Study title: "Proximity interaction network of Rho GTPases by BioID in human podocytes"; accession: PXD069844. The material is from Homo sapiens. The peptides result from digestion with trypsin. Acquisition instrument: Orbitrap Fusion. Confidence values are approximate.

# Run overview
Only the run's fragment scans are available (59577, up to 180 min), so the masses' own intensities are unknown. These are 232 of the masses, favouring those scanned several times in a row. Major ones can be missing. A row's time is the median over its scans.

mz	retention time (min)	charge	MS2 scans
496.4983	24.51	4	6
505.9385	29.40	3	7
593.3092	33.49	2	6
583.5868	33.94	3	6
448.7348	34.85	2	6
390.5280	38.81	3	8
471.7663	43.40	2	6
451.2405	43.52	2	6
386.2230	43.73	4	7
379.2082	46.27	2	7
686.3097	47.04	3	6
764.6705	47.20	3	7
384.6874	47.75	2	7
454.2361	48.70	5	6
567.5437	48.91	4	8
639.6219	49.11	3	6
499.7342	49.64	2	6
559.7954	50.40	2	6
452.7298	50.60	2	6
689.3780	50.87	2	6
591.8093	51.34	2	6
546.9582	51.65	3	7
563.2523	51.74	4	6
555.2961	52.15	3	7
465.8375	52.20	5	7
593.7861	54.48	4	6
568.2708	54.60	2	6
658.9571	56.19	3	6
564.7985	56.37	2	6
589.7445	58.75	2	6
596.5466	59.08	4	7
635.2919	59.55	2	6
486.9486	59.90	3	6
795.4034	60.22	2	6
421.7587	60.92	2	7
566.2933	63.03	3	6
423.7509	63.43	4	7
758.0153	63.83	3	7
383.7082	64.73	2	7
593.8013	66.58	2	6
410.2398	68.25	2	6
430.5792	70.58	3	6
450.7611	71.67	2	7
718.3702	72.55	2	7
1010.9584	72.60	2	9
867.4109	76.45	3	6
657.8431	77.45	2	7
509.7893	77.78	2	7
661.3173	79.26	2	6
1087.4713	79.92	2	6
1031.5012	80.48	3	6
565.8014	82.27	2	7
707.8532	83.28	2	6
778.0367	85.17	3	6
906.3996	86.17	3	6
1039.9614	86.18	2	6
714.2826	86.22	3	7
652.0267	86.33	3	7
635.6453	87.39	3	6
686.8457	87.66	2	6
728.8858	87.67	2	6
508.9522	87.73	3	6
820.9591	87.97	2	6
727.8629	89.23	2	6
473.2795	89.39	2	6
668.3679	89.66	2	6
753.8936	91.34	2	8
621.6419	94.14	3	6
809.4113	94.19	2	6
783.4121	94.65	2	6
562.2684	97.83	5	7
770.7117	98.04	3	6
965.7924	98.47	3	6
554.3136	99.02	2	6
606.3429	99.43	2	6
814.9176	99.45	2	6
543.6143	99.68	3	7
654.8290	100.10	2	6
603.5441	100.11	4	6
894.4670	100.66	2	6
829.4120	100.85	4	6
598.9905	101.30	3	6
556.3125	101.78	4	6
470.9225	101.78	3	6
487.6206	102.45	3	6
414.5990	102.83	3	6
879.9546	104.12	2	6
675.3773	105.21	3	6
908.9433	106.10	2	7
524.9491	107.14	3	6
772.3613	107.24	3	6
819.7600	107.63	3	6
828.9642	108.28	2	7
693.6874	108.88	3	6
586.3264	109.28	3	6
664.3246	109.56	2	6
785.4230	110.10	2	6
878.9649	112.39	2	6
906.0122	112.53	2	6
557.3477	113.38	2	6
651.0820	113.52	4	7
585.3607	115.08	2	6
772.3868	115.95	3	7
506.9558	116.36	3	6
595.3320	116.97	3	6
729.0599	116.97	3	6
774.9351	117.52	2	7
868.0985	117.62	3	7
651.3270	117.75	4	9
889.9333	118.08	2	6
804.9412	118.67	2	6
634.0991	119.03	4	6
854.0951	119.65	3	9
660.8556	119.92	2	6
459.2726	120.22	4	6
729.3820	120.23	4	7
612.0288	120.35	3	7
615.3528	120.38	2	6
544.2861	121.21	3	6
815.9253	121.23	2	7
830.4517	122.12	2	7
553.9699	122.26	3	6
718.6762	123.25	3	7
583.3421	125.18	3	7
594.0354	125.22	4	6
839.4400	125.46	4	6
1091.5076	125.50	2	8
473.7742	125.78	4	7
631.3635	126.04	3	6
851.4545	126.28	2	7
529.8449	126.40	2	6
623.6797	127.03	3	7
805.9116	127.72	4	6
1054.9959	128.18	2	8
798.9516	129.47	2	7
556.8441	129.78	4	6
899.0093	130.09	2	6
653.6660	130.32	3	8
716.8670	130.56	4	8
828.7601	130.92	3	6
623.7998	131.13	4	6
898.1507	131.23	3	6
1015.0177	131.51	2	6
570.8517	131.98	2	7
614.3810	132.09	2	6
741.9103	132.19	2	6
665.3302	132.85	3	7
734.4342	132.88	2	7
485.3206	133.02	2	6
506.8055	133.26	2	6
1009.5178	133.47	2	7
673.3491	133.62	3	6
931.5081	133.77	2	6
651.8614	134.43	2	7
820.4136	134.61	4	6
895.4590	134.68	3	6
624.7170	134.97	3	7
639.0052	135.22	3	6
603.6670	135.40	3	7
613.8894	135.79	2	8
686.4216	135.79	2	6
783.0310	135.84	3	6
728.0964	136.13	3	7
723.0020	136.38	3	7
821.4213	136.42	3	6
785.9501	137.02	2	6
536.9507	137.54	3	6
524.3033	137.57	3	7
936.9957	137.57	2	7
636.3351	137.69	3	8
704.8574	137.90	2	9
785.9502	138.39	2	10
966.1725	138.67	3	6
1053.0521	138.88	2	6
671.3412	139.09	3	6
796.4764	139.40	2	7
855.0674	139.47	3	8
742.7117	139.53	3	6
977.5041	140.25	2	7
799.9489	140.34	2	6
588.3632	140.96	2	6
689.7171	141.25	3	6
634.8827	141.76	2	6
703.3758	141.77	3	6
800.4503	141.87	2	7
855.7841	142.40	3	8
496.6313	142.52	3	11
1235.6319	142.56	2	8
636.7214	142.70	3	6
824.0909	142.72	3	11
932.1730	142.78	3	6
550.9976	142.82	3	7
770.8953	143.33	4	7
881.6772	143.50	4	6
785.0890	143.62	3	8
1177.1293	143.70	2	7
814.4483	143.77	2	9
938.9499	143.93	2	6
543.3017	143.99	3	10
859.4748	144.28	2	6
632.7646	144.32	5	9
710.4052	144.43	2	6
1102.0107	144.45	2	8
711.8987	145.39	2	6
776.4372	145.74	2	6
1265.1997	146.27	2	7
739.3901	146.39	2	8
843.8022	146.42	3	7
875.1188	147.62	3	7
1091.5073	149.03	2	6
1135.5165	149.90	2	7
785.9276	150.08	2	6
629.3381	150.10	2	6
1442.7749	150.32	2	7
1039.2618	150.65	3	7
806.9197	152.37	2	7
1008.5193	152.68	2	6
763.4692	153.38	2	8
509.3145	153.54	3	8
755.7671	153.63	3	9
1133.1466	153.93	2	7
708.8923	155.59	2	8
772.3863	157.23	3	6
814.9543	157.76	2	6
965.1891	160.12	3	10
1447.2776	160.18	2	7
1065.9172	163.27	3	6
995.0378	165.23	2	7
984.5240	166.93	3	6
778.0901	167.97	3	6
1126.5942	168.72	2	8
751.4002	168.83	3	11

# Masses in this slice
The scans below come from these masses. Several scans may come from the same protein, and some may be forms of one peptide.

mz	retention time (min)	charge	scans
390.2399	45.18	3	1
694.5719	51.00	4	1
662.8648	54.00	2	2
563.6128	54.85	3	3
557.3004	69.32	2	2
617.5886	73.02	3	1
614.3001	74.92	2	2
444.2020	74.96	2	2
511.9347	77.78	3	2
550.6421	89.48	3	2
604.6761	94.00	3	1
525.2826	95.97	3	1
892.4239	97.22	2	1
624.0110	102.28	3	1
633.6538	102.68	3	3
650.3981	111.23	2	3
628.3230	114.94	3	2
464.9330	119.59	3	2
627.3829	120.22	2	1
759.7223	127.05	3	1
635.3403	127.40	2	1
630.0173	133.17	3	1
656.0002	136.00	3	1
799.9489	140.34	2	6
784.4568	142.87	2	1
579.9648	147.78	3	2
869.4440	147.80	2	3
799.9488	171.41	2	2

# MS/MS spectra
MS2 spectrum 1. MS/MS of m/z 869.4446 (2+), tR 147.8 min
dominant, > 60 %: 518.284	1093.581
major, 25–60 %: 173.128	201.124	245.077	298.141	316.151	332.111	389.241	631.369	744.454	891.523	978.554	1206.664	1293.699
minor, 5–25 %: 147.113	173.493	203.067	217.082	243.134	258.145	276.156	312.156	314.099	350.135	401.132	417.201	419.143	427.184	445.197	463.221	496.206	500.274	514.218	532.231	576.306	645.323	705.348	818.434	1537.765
Likeliest peptide: LSDESLDSFLIELEK
Match confidence: almost certain, 99%
From: Protein FAM91A1 (FAM91A1, Q658Y4)
Assignments: 147.11 y1; 276.16 y2; 389.24 y3; 518.28 y4; 631.37 y5; 744.45 y6; 891.52 y7; 978.55 y8; 1093.58 y9; 1206.66 y10; 1293.70 y11; 1537.77 y13; 201.12 b2; 316.15 b3; 445.20 b4; 532.23 b5; 258.15 y2-H2O; 500.27 y4-H2O; 298.14 b3-H2O; 427.18 b4-H2O; 514.22 b5-H2O; 173.13 a2; 417.20 a4; 203.07 int SD; 217.08 int ES; 243.13 int IE; 245.08 int DE; 314.10 int SDE-H2O; 332.11 int SDE; 350.14 int DSF; 419.14 int SDES; 463.22 int LDSF

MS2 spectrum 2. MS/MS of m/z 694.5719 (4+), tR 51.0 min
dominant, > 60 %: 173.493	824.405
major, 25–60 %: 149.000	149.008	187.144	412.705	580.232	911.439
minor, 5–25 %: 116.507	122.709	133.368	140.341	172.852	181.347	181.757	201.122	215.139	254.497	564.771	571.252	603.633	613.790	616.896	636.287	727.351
Likeliest peptide: TITSAHTSSTSTSLESDSASPGVSDHGR
Match confidence: about even, 60%
From: Brefeldin A-inhibited guanine nucleotide-exchange protein 3 (ARFGEF3, Q5TH69), if the peptide is right
Assignments: 727.35 y7; 824.41 y8; 412.71 y8++; 911.44 y9; 636.29 y13++; 215.14 b2; 187.14 a2; 201.12 int SL

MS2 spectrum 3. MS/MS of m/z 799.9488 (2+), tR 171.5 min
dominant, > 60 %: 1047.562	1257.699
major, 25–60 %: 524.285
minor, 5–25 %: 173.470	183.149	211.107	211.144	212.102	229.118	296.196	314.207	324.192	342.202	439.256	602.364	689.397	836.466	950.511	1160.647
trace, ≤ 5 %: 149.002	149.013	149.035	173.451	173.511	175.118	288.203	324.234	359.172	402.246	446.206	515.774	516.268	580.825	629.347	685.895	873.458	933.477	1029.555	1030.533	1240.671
Likeliest peptide: (fo)-ISLPLPNFSSLNLR
Match confidence: more likely than not, 75%
Other contenders: IS(fo)LPLPNFSSLNLR, less likely, 15%
From: Vimentin (VIM, P08670)
Assignments, assuming the first: 175.12 y1; 288.20 y2; 402.25 y3; 602.36 y5; 689.40 y6; 836.47 y7; 950.51 y8; 1047.56 y9; 524.29 y9++; 1160.65 y10; 580.83 y10++; 1257.70 y11; 629.35 y11++; 685.90 y12++; 229.12 b2; 342.20 b3; 439.26 b4; 933.48 y8-NH3; 1029.56 y9-H2O; 1030.53 y9-NH3; 515.77 y9-NH3++; 1240.67 y11-NH3; 211.11 b2-H2O; 324.19 b3-H2O; 314.21 a3; 183.15 int LP-CO; 211.14 int LP; 212.10 int PN; 359.17 int PNF; 446.21 int PNFS

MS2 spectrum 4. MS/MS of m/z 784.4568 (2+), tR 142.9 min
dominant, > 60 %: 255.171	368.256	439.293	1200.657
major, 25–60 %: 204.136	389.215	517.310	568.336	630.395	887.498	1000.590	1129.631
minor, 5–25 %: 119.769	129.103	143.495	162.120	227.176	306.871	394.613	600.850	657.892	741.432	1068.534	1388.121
Likeliest peptide: (fo)-ILLAELEQLKGQGK
Match confidence: highly likely, 90%
From: Vimentin (VIM, P08670)
Assignments: 204.14 y2; 389.22 y4; 517.31 y5; 630.40 y6; 887.50 y8; 1000.59 y9; 1129.63 y10; 1200.66 y11; 255.17 b2; 368.26 b3; 439.29 b4; 568.34 b5; 129.10 y1-H2O; 741.43 y7-NH3; 227.18 a2

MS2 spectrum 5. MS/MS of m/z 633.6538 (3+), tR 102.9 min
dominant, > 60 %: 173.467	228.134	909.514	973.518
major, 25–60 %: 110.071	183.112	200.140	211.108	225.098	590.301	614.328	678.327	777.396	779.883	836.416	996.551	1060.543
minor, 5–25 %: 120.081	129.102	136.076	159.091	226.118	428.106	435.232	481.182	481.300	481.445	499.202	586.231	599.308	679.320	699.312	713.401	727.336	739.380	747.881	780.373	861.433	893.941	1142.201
Likeliest peptide: LNLSC(cm)IHSPVVNELM(ox)R
Match confidence: almost certain, 99%
From: Nucleolar protein 58 (NOP58, Q9Y2X3)
Assignments: 678.33 y5; 777.40 y6; 973.52 y8; 1060.54 y9; 599.31 y10++; 836.42 y14++; 228.13 b2; 614.33 y5-CH4SO; 713.40 y6-CH4SO; 909.51 y8-CH4SO; 996.55 y9-CH4SO; 590.30 y10-H2O++; 211.11 b2-NH3; 200.14 a2; 225.10 int HS; 499.20 int SC(cm)IH; 110.07 imm. H

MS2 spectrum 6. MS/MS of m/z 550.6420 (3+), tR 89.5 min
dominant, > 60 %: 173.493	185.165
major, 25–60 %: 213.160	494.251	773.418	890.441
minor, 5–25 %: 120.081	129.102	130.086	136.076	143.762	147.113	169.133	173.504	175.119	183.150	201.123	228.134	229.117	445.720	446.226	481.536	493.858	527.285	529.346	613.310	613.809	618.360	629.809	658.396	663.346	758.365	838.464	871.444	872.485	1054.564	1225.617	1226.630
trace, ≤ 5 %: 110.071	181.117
Likeliest peptide: LVLVGDGGTGK(cm)TTFVK
Match confidence: less likely, 35%
From: GTP-binding nuclear protein Ran (RAN, P62826), if the peptide is right
Assignments: 147.11 y1; 838.46 y7; 527.29 y10++; 1225.62 y12; 613.31 y12++; 213.16 b2; 129.10 y1-H2O; 130.09 y1-NH3; 185.17 a2; 446.23 int TGK(cm)T; 120.08 imm. F; 613.81 y12++ isotope; 1226.63 y12 isotope

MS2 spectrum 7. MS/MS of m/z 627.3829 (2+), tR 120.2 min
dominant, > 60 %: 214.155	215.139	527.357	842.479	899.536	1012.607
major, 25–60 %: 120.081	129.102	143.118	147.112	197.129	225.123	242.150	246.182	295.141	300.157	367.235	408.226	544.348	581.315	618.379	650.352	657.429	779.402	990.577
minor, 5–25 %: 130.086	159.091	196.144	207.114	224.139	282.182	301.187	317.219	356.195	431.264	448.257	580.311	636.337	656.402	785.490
Likeliest peptide: QLLNQILNAVK
Match confidence: almost certain, 99%
From: Brefeldin A-inhibited guanine nucleotide-exchange protein 3 (ARFGEF3, Q5TH69)
Assignments: 147.11 y1; 246.18 y2; 317.22 y3; 431.26 y4; 544.35 y5; 657.43 y6; 785.49 y7; 899.54 y8; 1012.61 y9; 242.15 b2; 129.10 y1-H2O; 130.09 y1-NH3; 224.14 b2-H2O; 225.12 b2-NH3; 580.31 b5-NH3; 990.58 b9-H2O; 214.16 a2; 618.38 parent-H2O++; 356.20 int LNQ
Apparently also in the isolation window: ELGIWEPLAVK, 2+, precursor 627.86. Ions: 300.16 b3; 527.36 y5; 656.40 y6; 842.48 y7

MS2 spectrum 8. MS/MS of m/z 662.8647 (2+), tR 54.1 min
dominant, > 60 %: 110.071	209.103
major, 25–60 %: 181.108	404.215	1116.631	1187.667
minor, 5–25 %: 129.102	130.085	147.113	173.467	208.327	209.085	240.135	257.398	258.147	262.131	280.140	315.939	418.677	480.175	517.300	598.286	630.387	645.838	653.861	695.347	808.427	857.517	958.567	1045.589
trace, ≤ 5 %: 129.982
Likeliest peptide: HAASTVQILGAEK
Match confidence: almost certain, 99%
From: Nucleolar protein 58 (NOP58, Q9Y2X3)
Assignments: 147.11 y1; 404.22 y4; 517.30 y5; 630.39 y6; 857.52 y8; 958.57 y9; 1045.59 y10; 1116.63 y11; 1187.67 y12; 209.10 b2; 280.14 b3; 695.35 b7; 808.43 b8; 129.10 y1-H2O; 130.09 y1-NH3; 258.15 y2-H2O; 262.13 b3-H2O; 181.11 a2; 653.86 parent-H2O++; 110.07 imm. H

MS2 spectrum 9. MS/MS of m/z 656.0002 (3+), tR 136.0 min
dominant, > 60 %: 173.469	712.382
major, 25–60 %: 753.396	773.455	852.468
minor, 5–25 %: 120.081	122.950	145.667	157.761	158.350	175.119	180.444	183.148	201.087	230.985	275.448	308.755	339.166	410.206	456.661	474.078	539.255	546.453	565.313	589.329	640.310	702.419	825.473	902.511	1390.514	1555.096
Likeliest peptide: HTQATTLVC(cm)QIFGGYLR
Match confidence: almost certain, 99%
From: Ubiquitin carboxyl-terminal hydrolase 42 (USP42, Q9H9J4)
Assignments: 175.12 y1; 565.31 y5; 712.38 y6; 825.47 y7; 539.26 b5; 640.31 b6; 753.40 b7; 852.47 b8; 120.08 imm. F

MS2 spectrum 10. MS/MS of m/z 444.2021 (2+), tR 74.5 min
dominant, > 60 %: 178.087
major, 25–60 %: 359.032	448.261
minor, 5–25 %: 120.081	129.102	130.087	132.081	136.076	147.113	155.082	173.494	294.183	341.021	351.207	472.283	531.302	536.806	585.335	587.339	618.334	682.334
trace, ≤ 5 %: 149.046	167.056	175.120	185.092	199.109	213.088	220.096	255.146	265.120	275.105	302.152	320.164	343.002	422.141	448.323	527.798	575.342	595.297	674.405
Likeliest peptide: no confident match

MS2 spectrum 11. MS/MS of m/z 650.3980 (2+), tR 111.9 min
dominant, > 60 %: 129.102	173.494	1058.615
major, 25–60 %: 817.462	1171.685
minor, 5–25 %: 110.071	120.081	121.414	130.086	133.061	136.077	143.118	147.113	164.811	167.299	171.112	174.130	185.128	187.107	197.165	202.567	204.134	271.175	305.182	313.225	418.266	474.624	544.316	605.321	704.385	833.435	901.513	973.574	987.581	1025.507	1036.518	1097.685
Likeliest peptide: KLAVAS(fo)VTEILK
Match confidence: less likely, 30%
Other contenders: KLAVASVT(fo)EILK, less likely, 10%
From: DnaJ homolog subfamily C member 13 (DNAJC13, O75165), if the peptide is right
Assignments, assuming the first: 147.11 y1; 817.46 y7; 987.58 y9; 1058.62 y10; 1171.69 y11; 313.23 b3; 129.10 y1-H2O; 130.09 y1-NH3

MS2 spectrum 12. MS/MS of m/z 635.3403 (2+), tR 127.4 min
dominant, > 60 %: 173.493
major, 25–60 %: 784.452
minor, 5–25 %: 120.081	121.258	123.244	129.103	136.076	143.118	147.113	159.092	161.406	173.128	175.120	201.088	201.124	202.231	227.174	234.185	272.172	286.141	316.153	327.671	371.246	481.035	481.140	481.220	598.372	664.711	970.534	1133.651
Likeliest peptide: AEVWWNLVPR
Match confidence: almost certain, 99%
From: Semaphorin-4C (SEMA4C, Q9C0C4)
Assignments: 175.12 y1; 272.17 y2; 371.25 y3; 598.37 y5; 784.45 y6; 970.53 y7; 201.09 b2; 159.09 imm. W

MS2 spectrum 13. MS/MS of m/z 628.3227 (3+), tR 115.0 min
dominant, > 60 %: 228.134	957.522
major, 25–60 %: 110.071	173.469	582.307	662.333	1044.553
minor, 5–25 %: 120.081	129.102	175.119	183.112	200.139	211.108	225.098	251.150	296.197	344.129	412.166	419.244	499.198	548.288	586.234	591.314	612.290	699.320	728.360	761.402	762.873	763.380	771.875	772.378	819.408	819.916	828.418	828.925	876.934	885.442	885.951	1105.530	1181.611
Relative to scan 5, this peptide measures about 15.99 Da lighter. Recurring here: scan 5's b2. Moved by the same mass, divided by the ion's charge: that scan's y5 to 662.33, y6 to 761.40, y8 to 957.52, y9 to 1044.55, y10++ to 591.31.
Likeliest peptide: LNLSC(cm)IHSPVVNELMR
Match confidence: almost certain, 99%
From: Nucleolar protein 58 (NOP58, Q9Y2X3)
Assignments: 175.12 y1; 419.24 y3; 548.29 y4; 662.33 y5; 761.40 y6; 957.52 y8; 1044.55 y9; 1181.61 y10; 591.31 y10++; 728.36 y12++; 771.88 y13++; 828.42 y14++; 885.44 y15++; 228.13 b2; 582.31 y10-H2O++; 762.87 y13-H2O++; 819.41 y14-H2O++; 876.93 y15-NH3++; 211.11 b2-NH3; 1105.53 b10-NH3; 200.14 a2; 225.10 int HS; 251.15 int IH; 296.20 int PVV; 412.17 int C(cm)IH; 499.20 int SC(cm)IH; 110.07 imm. H; 763.38 y13-H2O++ isotope; 772.38 y13++ isotope; 819.92 y14-H2O++ isotope; 828.93 y14++ isotope; 885.95 y15++ isotope

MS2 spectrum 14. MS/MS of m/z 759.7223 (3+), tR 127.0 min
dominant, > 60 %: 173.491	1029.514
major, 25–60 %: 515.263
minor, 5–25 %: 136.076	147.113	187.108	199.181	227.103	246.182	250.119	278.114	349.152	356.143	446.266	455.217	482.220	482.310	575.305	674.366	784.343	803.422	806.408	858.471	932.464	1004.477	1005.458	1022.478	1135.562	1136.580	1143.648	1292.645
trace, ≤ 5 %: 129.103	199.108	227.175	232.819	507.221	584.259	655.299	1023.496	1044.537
Likeliest peptide: NYASAK(cm)LSELLPEEVEAEVK
Match confidence: more likely than not, 70%
From: Nucleolar protein 58 (NOP58, Q9Y2X3), if the peptide is right
Assignments: 147.11 y1; 246.18 y2; 446.27 y4; 575.31 y5; 674.37 y6; 803.42 y7; 932.46 y8; 1029.51 y9; 515.26 y9++; 278.11 b2; 349.15 b3; 507.22 b5; 806.41 b7; 1022.48 b9; 1135.56 b10; 129.10 y1-H2O; 1004.48 b9-H2O; 1005.46 b9-NH3; 250.12 a2; 199.11 int PE-CO; 199.18 int LL-CO; 227.10 int PE; 227.18 int LL; 356.14 int PEE; 455.22 int PEEV; 584.26 int PEEVE; 655.30 int PEEVEA; 136.08 imm. Y

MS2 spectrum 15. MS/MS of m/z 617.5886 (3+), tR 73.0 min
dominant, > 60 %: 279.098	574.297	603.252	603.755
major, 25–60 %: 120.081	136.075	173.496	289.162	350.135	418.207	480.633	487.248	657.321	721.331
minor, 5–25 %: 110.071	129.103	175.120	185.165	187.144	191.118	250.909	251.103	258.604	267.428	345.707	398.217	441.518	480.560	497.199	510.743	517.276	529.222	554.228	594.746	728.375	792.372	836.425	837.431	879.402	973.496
Likeliest peptide: YDAFGEDSSSAM(ox)GVENR
Match confidence: almost certain, 99%
From: Nucleolar protein 58 (NOP58, Q9Y2X3)
Assignments: 175.12 y1; 289.16 y2; 418.21 y3; 517.28 y4; 574.30 y5; 721.33 y6; 792.37 y7; 879.40 y8; 279.10 b2; 350.14 b3; 497.20 b4; 554.23 b5; 728.38 y7-CH4SO; 251.10 a2; 120.08 imm. F; 136.08 imm. Y

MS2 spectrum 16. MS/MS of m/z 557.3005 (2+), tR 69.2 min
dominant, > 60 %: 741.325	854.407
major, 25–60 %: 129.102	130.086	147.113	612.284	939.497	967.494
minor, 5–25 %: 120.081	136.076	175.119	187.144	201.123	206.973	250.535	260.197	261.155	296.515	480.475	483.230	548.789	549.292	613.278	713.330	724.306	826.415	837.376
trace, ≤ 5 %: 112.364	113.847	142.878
Likeliest peptide: RYYEELLK
Match confidence: almost certain, 99%
From: Protein FAM91A1 (FAM91A1, Q658Y4)
Assignments: 147.11 y1; 260.20 y2; 483.23 b3; 612.28 b4; 741.33 b5; 854.41 b6; 967.49 b7; 129.10 y1-H2O; 130.09 y1-NH3; 939.50 y7-H2O; 724.31 b5-NH3; 837.38 b6-NH3; 713.33 a5; 826.42 a6; 548.79 parent-NH3++; 136.08 imm. Y; 549.29 parent-NH3++ isotope

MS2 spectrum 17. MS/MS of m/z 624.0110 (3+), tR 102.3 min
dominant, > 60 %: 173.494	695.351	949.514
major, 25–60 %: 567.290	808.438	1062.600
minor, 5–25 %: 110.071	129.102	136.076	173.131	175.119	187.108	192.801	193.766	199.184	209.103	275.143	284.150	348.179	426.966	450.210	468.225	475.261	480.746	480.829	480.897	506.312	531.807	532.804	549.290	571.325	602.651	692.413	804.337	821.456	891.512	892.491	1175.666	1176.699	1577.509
Relative to scan 8, this peptide measures about 545.30 Da heavier. Recurring here: scan 8's b2, b7 and b8. Moved by the same mass: that scan's y1 to 692.41 (y5 here), y4 to 949.51 (y8 here), y5 to 1062.60 (y9 here).
Likeliest peptide: HAASTVQILGAEK(cm)ALFR
Match confidence: more likely than not, 75%
From: Nucleolar protein 58 (NOP58, Q9Y2X3), if the peptide is right
Assignments: 175.12 y1; 506.31 y4; 692.41 y5; 821.46 y6; 892.49 y7; 949.51 y8; 475.26 y8++; 1062.60 y9; 531.81 y9++; 209.10 b2; 468.23 b5; 567.29 b6; 284.15 b6++; 695.35 b7; 348.18 b7++; 808.44 b8; 450.21 b5-H2O; 275.14 b6-H2O++; 110.07 imm. H

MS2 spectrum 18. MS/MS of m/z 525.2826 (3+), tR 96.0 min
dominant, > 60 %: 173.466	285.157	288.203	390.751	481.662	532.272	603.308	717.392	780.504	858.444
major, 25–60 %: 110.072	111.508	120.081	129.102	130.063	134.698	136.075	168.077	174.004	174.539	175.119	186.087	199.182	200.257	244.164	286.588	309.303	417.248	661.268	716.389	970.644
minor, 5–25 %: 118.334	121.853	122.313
Likeliest peptide: GGLGHPLPELADELR
Match confidence: almost certain, 99%
From: Semaphorin-4C (SEMA4C, Q9C0C4)
Assignments: 175.12 y1; 288.20 y2; 417.25 y3; 532.27 y4; 603.31 y5; 716.39 y6; 285.16 b4; 858.44 b9; 110.07 imm. H

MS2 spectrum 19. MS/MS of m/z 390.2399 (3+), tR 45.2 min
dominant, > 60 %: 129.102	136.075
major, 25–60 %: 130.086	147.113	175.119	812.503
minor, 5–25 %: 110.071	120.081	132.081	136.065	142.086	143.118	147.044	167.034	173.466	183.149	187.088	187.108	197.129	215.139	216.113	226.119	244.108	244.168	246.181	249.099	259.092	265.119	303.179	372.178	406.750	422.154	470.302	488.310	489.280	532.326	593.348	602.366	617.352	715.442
Likeliest peptide: IDKPILK(cm)AGR
Match confidence: more likely than not, 75%
From: Large ribosomal subunit protein uL2 (RPL8, P62917), if the peptide is right
Assignments: 175.12 y1; 303.18 y3; 489.28 y4; 602.37 y5; 715.44 y6; 812.50 y7; 406.75 y7++

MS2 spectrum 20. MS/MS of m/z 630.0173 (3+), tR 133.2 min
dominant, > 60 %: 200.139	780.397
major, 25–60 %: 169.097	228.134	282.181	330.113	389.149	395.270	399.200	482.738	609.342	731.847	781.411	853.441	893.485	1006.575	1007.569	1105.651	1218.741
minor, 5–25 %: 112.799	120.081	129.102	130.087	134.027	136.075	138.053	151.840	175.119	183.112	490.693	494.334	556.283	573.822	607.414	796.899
Likeliest peptide: NLC(cm)PALIVILGNPIHDK
Match confidence: almost certain, 99%
From: Brefeldin A-inhibited guanine nucleotide-exchange protein 3 (ARFGEF3, Q5TH69)
Assignments: 399.20 y3; 609.34 y5; 780.40 y7; 893.49 y8; 1006.58 y9; 1105.65 y10; 1218.74 y11; 228.13 b2; 389.15 b3; 129.10 y1-H2O; 130.09 y1-NH3; 200.14 a2; 169.10 int PA; 282.18 int PAL; 330.11 int C(cm)PA; 395.27 int PALI; 494.33 int PALIV

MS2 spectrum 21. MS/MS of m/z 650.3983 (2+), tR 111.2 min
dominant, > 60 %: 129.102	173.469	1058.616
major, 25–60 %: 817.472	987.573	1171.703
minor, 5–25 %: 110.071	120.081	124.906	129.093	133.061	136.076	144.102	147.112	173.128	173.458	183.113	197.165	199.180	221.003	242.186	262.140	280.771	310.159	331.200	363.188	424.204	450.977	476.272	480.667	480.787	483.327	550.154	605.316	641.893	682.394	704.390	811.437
Likeliest peptide: KLAVAS(fo)VTEILK
Match confidence: less likely, 30%
Other contenders: KLAVASVT(fo)EILK, less likely, 10%
From: DnaJ homolog subfamily C member 13 (DNAJC13, O75165), if the peptide is right
Assignments, assuming the first: 147.11 y1; 817.47 y7; 987.57 y9; 1058.62 y10; 1171.70 y11; 242.19 b2; 483.33 b5; 129.10 y1-H2O; 641.89 parent-NH3++

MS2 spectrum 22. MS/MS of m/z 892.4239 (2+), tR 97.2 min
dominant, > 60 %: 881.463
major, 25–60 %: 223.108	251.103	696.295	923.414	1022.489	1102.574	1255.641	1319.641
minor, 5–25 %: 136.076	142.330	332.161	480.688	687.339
Likeliest peptide: YSVDPSIVNISDEM(ox)AK
Match confidence: highly likely, 90%
From: Isoform 6 of Sodium bicarbonate cotransporter 3 (SLC4A7, Q9Y6M7-6) (or a close relative)
Assignments: 696.30 y6; 923.41 y8; 1022.49 y9; 1319.64 y12; 251.10 b2; 332.16 b3-H2O; 223.11 a2; 136.08 imm. Y

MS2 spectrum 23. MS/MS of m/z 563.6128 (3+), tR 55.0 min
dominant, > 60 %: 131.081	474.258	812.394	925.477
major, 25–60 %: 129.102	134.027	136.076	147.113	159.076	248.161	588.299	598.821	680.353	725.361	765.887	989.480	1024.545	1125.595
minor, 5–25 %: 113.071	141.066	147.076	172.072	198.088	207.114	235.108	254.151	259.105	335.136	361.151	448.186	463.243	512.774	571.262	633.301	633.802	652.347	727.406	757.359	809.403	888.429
Likeliest peptide: ASGNYATVISHNPETK
Match confidence: almost certain, 99%
From: Large ribosomal subunit protein uL2 (RPL8, P62917)
Assignments: 147.11 y1; 248.16 y2; 474.26 y4; 588.30 y5; 725.36 y6; 812.39 y7; 925.48 y8; 463.24 y8++; 1024.55 y9; 512.77 y9++; 1125.60 y10; 598.82 y11++; 680.35 y12++; 765.89 y14++; 809.40 y15++; 159.08 b2; 129.10 y1-H2O; 141.07 b2-H2O; 198.09 b3-H2O; 131.08 a2; 172.07 int GN; 207.11 int YA-CO; 235.11 int YA; 259.11 int SGN; 335.14 int GNY; 136.08 imm. Y

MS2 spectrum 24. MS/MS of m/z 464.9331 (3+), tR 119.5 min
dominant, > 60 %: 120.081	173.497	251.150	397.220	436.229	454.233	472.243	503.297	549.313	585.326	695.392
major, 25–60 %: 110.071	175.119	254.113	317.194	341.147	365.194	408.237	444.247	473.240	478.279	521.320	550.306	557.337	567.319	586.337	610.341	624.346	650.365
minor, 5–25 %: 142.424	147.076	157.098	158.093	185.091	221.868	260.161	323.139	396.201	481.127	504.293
Likeliest peptide: SPSSLLIANLHLQ
Match confidence: almost certain, 99%
From: Protein FAM91A1 (FAM91A1, Q658Y4)
Assignments: 147.08 y1; 260.16 y2; 397.22 y3; 624.35 y5; 695.39 y6; 185.09 b2; 472.24 b5; 585.33 b6; 567.32 b11++; 254.11 b3-H2O; 341.15 b4-H2O; 454.23 b5-H2O; 157.10 a2; 444.25 a5; 251.15 int LH; 365.19 int NLH; 436.23 int ANLH; 478.28 int NLHL; 110.07 imm. H

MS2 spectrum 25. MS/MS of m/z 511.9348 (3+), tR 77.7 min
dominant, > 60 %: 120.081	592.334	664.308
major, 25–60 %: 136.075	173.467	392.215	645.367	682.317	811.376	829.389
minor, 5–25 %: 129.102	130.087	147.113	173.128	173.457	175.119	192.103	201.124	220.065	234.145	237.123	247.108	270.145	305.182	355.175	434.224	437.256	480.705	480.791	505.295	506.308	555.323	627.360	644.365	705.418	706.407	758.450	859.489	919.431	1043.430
Likeliest peptide: ESRPPDFISISASK
Match confidence: almost certain, 99%
From: HMG box transcription factor BBX (BBX, Q8WY36)
Assignments: 147.11 y1; 234.15 y2; 305.18 y3; 392.22 y4; 505.30 y5; 592.33 y6; 705.42 y7; 682.32 b6; 829.39 b7; 129.10 y1-H2O; 130.09 y1-NH3; 355.18 b3-H2O; 664.31 b6-H2O; 811.38 b7-H2O; 173.13 int IS-CO; 201.12 int IS; 120.08 imm. F

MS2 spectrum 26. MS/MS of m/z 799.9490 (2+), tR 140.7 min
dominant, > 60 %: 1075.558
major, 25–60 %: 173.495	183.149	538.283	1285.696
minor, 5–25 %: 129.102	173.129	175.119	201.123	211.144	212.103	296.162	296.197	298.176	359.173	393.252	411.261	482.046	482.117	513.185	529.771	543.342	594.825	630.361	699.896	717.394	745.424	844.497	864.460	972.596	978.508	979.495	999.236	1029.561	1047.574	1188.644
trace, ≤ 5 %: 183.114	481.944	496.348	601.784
Likeliest peptide: ISLPLPNFSS(fo)LNLR
Match confidence: more likely than not, 80%
From: Vimentin (VIM, P08670), if the peptide is right
Assignments: 175.12 y1; 630.36 y5; 717.39 y6; 864.46 y7; 978.51 y8; 1075.56 y9; 538.28 y9++; 1188.64 y10; 594.83 y10++; 1285.70 y11; 699.90 y12++; 201.12 b2; 411.26 b4; 529.77 y9-NH3++; 183.11 b2-H2O; 296.20 b3-H2O; 393.25 b4-H2O; 173.13 a2; 183.15 int LP-CO; 211.14 int LP; 212.10 int PN; 298.18 int SLP; 359.17 int PNF

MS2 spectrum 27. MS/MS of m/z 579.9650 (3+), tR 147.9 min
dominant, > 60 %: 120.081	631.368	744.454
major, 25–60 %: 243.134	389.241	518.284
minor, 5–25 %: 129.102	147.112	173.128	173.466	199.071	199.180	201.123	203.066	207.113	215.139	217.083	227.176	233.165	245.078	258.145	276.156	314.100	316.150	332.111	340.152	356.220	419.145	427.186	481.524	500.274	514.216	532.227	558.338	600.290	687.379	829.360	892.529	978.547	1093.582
Same neutral mass as scan 1, at another charge and at about the same time. Shared peaks include scan 1's y1, y2, y3, y4, y5, y6, y8 and y9.
Likeliest peptide: LSDESLDSFLIELEK
Match confidence: almost certain, 99%
From: Protein FAM91A1 (FAM91A1, Q658Y4)
Assignments: 147.11 y1; 276.16 y2; 389.24 y3; 518.28 y4; 631.37 y5; 744.45 y6; 978.55 y8; 1093.58 y9; 201.12 b2; 316.15 b3; 532.23 b5; 129.10 y1-H2O; 258.15 y2-H2O; 500.27 y4-H2O; 427.19 b4-H2O; 514.22 b5-H2O; 829.36 b8-H2O; 173.13 a2; 199.07 int ES-H2O; 199.18 int LI-CO; 203.07 int SD; 215.14 int IE-CO; 217.08 int ES; 227.18 int LI; 243.13 int IE; 245.08 int DE; 314.10 int SDE-H2O; 332.11 int SDE; 356.22 int LIE; 419.15 int SDES; 120.08 imm. F

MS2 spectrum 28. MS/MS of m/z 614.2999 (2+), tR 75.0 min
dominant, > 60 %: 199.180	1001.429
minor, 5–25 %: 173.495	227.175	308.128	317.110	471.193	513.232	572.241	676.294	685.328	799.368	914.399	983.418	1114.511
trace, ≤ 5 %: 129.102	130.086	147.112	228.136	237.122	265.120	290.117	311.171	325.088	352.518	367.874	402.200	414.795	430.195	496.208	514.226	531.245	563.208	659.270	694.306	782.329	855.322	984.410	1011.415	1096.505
Likeliest peptide: IISDNLTYC(cm)K
Match confidence: almost certain, 99%
From: Nucleolar protein 58 (NOP58, Q9Y2X3)
Assignments: 147.11 y1; 308.13 y2; 471.19 y3; 572.24 y4; 685.33 y5; 799.37 y6; 914.40 y7; 1001.43 y8; 1114.51 y9; 227.18 b2; 129.10 y1-H2O; 130.09 y1-NH3; 290.12 y2-H2O; 983.42 y8-H2O; 984.41 y8-NH3; 1096.51 y9-H2O; 199.18 a2; 228.14 int NL; 237.12 int TY-CO; 265.12 int TY; 317.11 int SDN; 325.09 int YC(cm); 430.20 int ISDN

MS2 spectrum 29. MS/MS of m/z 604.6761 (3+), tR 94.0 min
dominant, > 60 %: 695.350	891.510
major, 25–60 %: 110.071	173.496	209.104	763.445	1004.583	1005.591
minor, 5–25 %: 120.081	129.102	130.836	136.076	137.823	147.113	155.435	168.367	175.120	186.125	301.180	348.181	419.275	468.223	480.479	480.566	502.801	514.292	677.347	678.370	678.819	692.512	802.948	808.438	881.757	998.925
Compared with scan 8, the neutral mass is about 487.29 Da heavier. The peaks in common include that scan's b2, b7 and b8. Moved by the same mass: scan 8's y4 to 891.51 (y8 here).
Likeliest peptide: HAASTVQILGAEKALFR
Match confidence: highly likely, 90%
From: Nucleolar protein 58 (NOP58, Q9Y2X3)
Assignments: 175.12 y1; 763.45 y6; 891.51 y8; 502.80 y9++; 209.10 b2; 468.22 b5; 695.35 b7; 348.18 b7++; 808.44 b8; 677.35 b7-H2O; 110.07 imm. H; 120.08 imm. F

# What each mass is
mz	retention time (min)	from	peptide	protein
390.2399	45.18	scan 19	IDKPILK(cm)AGR (uncertain)	RPL8, if the peptide is right
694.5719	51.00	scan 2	TITSAHTSSTSTSLESDSASPGVSDHGR (uncertain)	ARFGEF3, if the peptide is right
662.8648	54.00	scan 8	HAASTVQILGAEK	NOP58
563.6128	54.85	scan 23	ASGNYATVISHNPETK	RPL8
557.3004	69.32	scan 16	RYYEELLK	FAM91A1
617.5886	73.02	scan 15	YDAFGEDSSSAM(ox)GVENR	NOP58
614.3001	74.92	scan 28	IISDNLTYC(cm)K	NOP58
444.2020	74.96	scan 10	unknown	-
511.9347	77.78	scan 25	ESRPPDFISISASK	BBX
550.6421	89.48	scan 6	LVLVGDGGTGK(cm)TTFVK (only a guess)	RAN, if the peptide is right
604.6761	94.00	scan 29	HAASTVQILGAEKALFR	NOP58
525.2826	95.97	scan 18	GGLGHPLPELADELR	SEMA4C
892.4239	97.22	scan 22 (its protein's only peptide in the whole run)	YSVDPSIVNISDEM(ox)AK	SLC4A7 (or a close relative) (rests on one peptide)
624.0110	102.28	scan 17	HAASTVQILGAEK(cm)ALFR (uncertain)	NOP58, if the peptide is right
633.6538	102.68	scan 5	LNLSC(cm)IHSPVVNELM(ox)R	NOP58
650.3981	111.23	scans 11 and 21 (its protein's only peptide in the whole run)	KLAVAS(fo)VTEILK (only a guess)	DNAJC13, if the peptide is right (rests on one peptide)
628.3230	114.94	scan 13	LNLSC(cm)IHSPVVNELMR	NOP58
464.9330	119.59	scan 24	SPSSLLIANLHLQ	FAM91A1
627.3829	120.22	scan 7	QLLNQILNAVK	ARFGEF3
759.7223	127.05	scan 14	NYASAK(cm)LSELLPEEVEAEVK (uncertain)	NOP58, if the peptide is right
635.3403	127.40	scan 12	AEVWWNLVPR	SEMA4C
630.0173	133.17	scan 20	NLC(cm)PALIVILGNPIHDK	ARFGEF3
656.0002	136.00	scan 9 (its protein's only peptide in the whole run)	HTQATTLVC(cm)QIFGGYLR	USP42 (rests on one peptide)
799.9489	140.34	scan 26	ISLPLPNFSS(fo)LNLR (uncertain)	VIM, if the peptide is right
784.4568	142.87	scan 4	(fo)-ILLAELEQLKGQGK	VIM
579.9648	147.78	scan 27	LSDESLDSFLIELEK	FAM91A1
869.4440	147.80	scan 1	LSDESLDSFLIELEK	FAM91A1
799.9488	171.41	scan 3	(fo)-ISLPLPNFSSLNLR (site uncertain)	VIM

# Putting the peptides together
- Scans 1, 16, 24 and 27: 3 peptides of Protein FAM91A1 (FAM91A1, Q658Y4). These scans cover residues 62-69, 412-426 and 826-838 of its 838 residues.
- Scans 3 and 4: 2 peptides of Vimentin (VIM, P08670). These scans cover residues 130-143 and 411-424 of its 466 residues. Scan 26 may belong here too.
- Scans 5, 8, 13, 15, 28 and 29: 5 peptides of Nucleolar protein 58 (NOP58, Q9Y2X3). These scans cover residues 102-117, 197-206, 311-327 and 372-388 of its 529 residues. Scans 14 and 17 may belong here too.
- Scans 7 and 20: 2 peptides of Brefeldin A-inhibited guanine nucleotide-exchange protein 3 (ARFGEF3, Q5TH69). These scans cover residues 92-102 and 259-275 of its 2177 residues. Scan 2 may belong here too.
- Scans 12 and 18: 2 peptides of Semaphorin-4C (SEMA4C, Q9C0C4). These scans cover residues 21-30 and 800-814 of its 833 residues.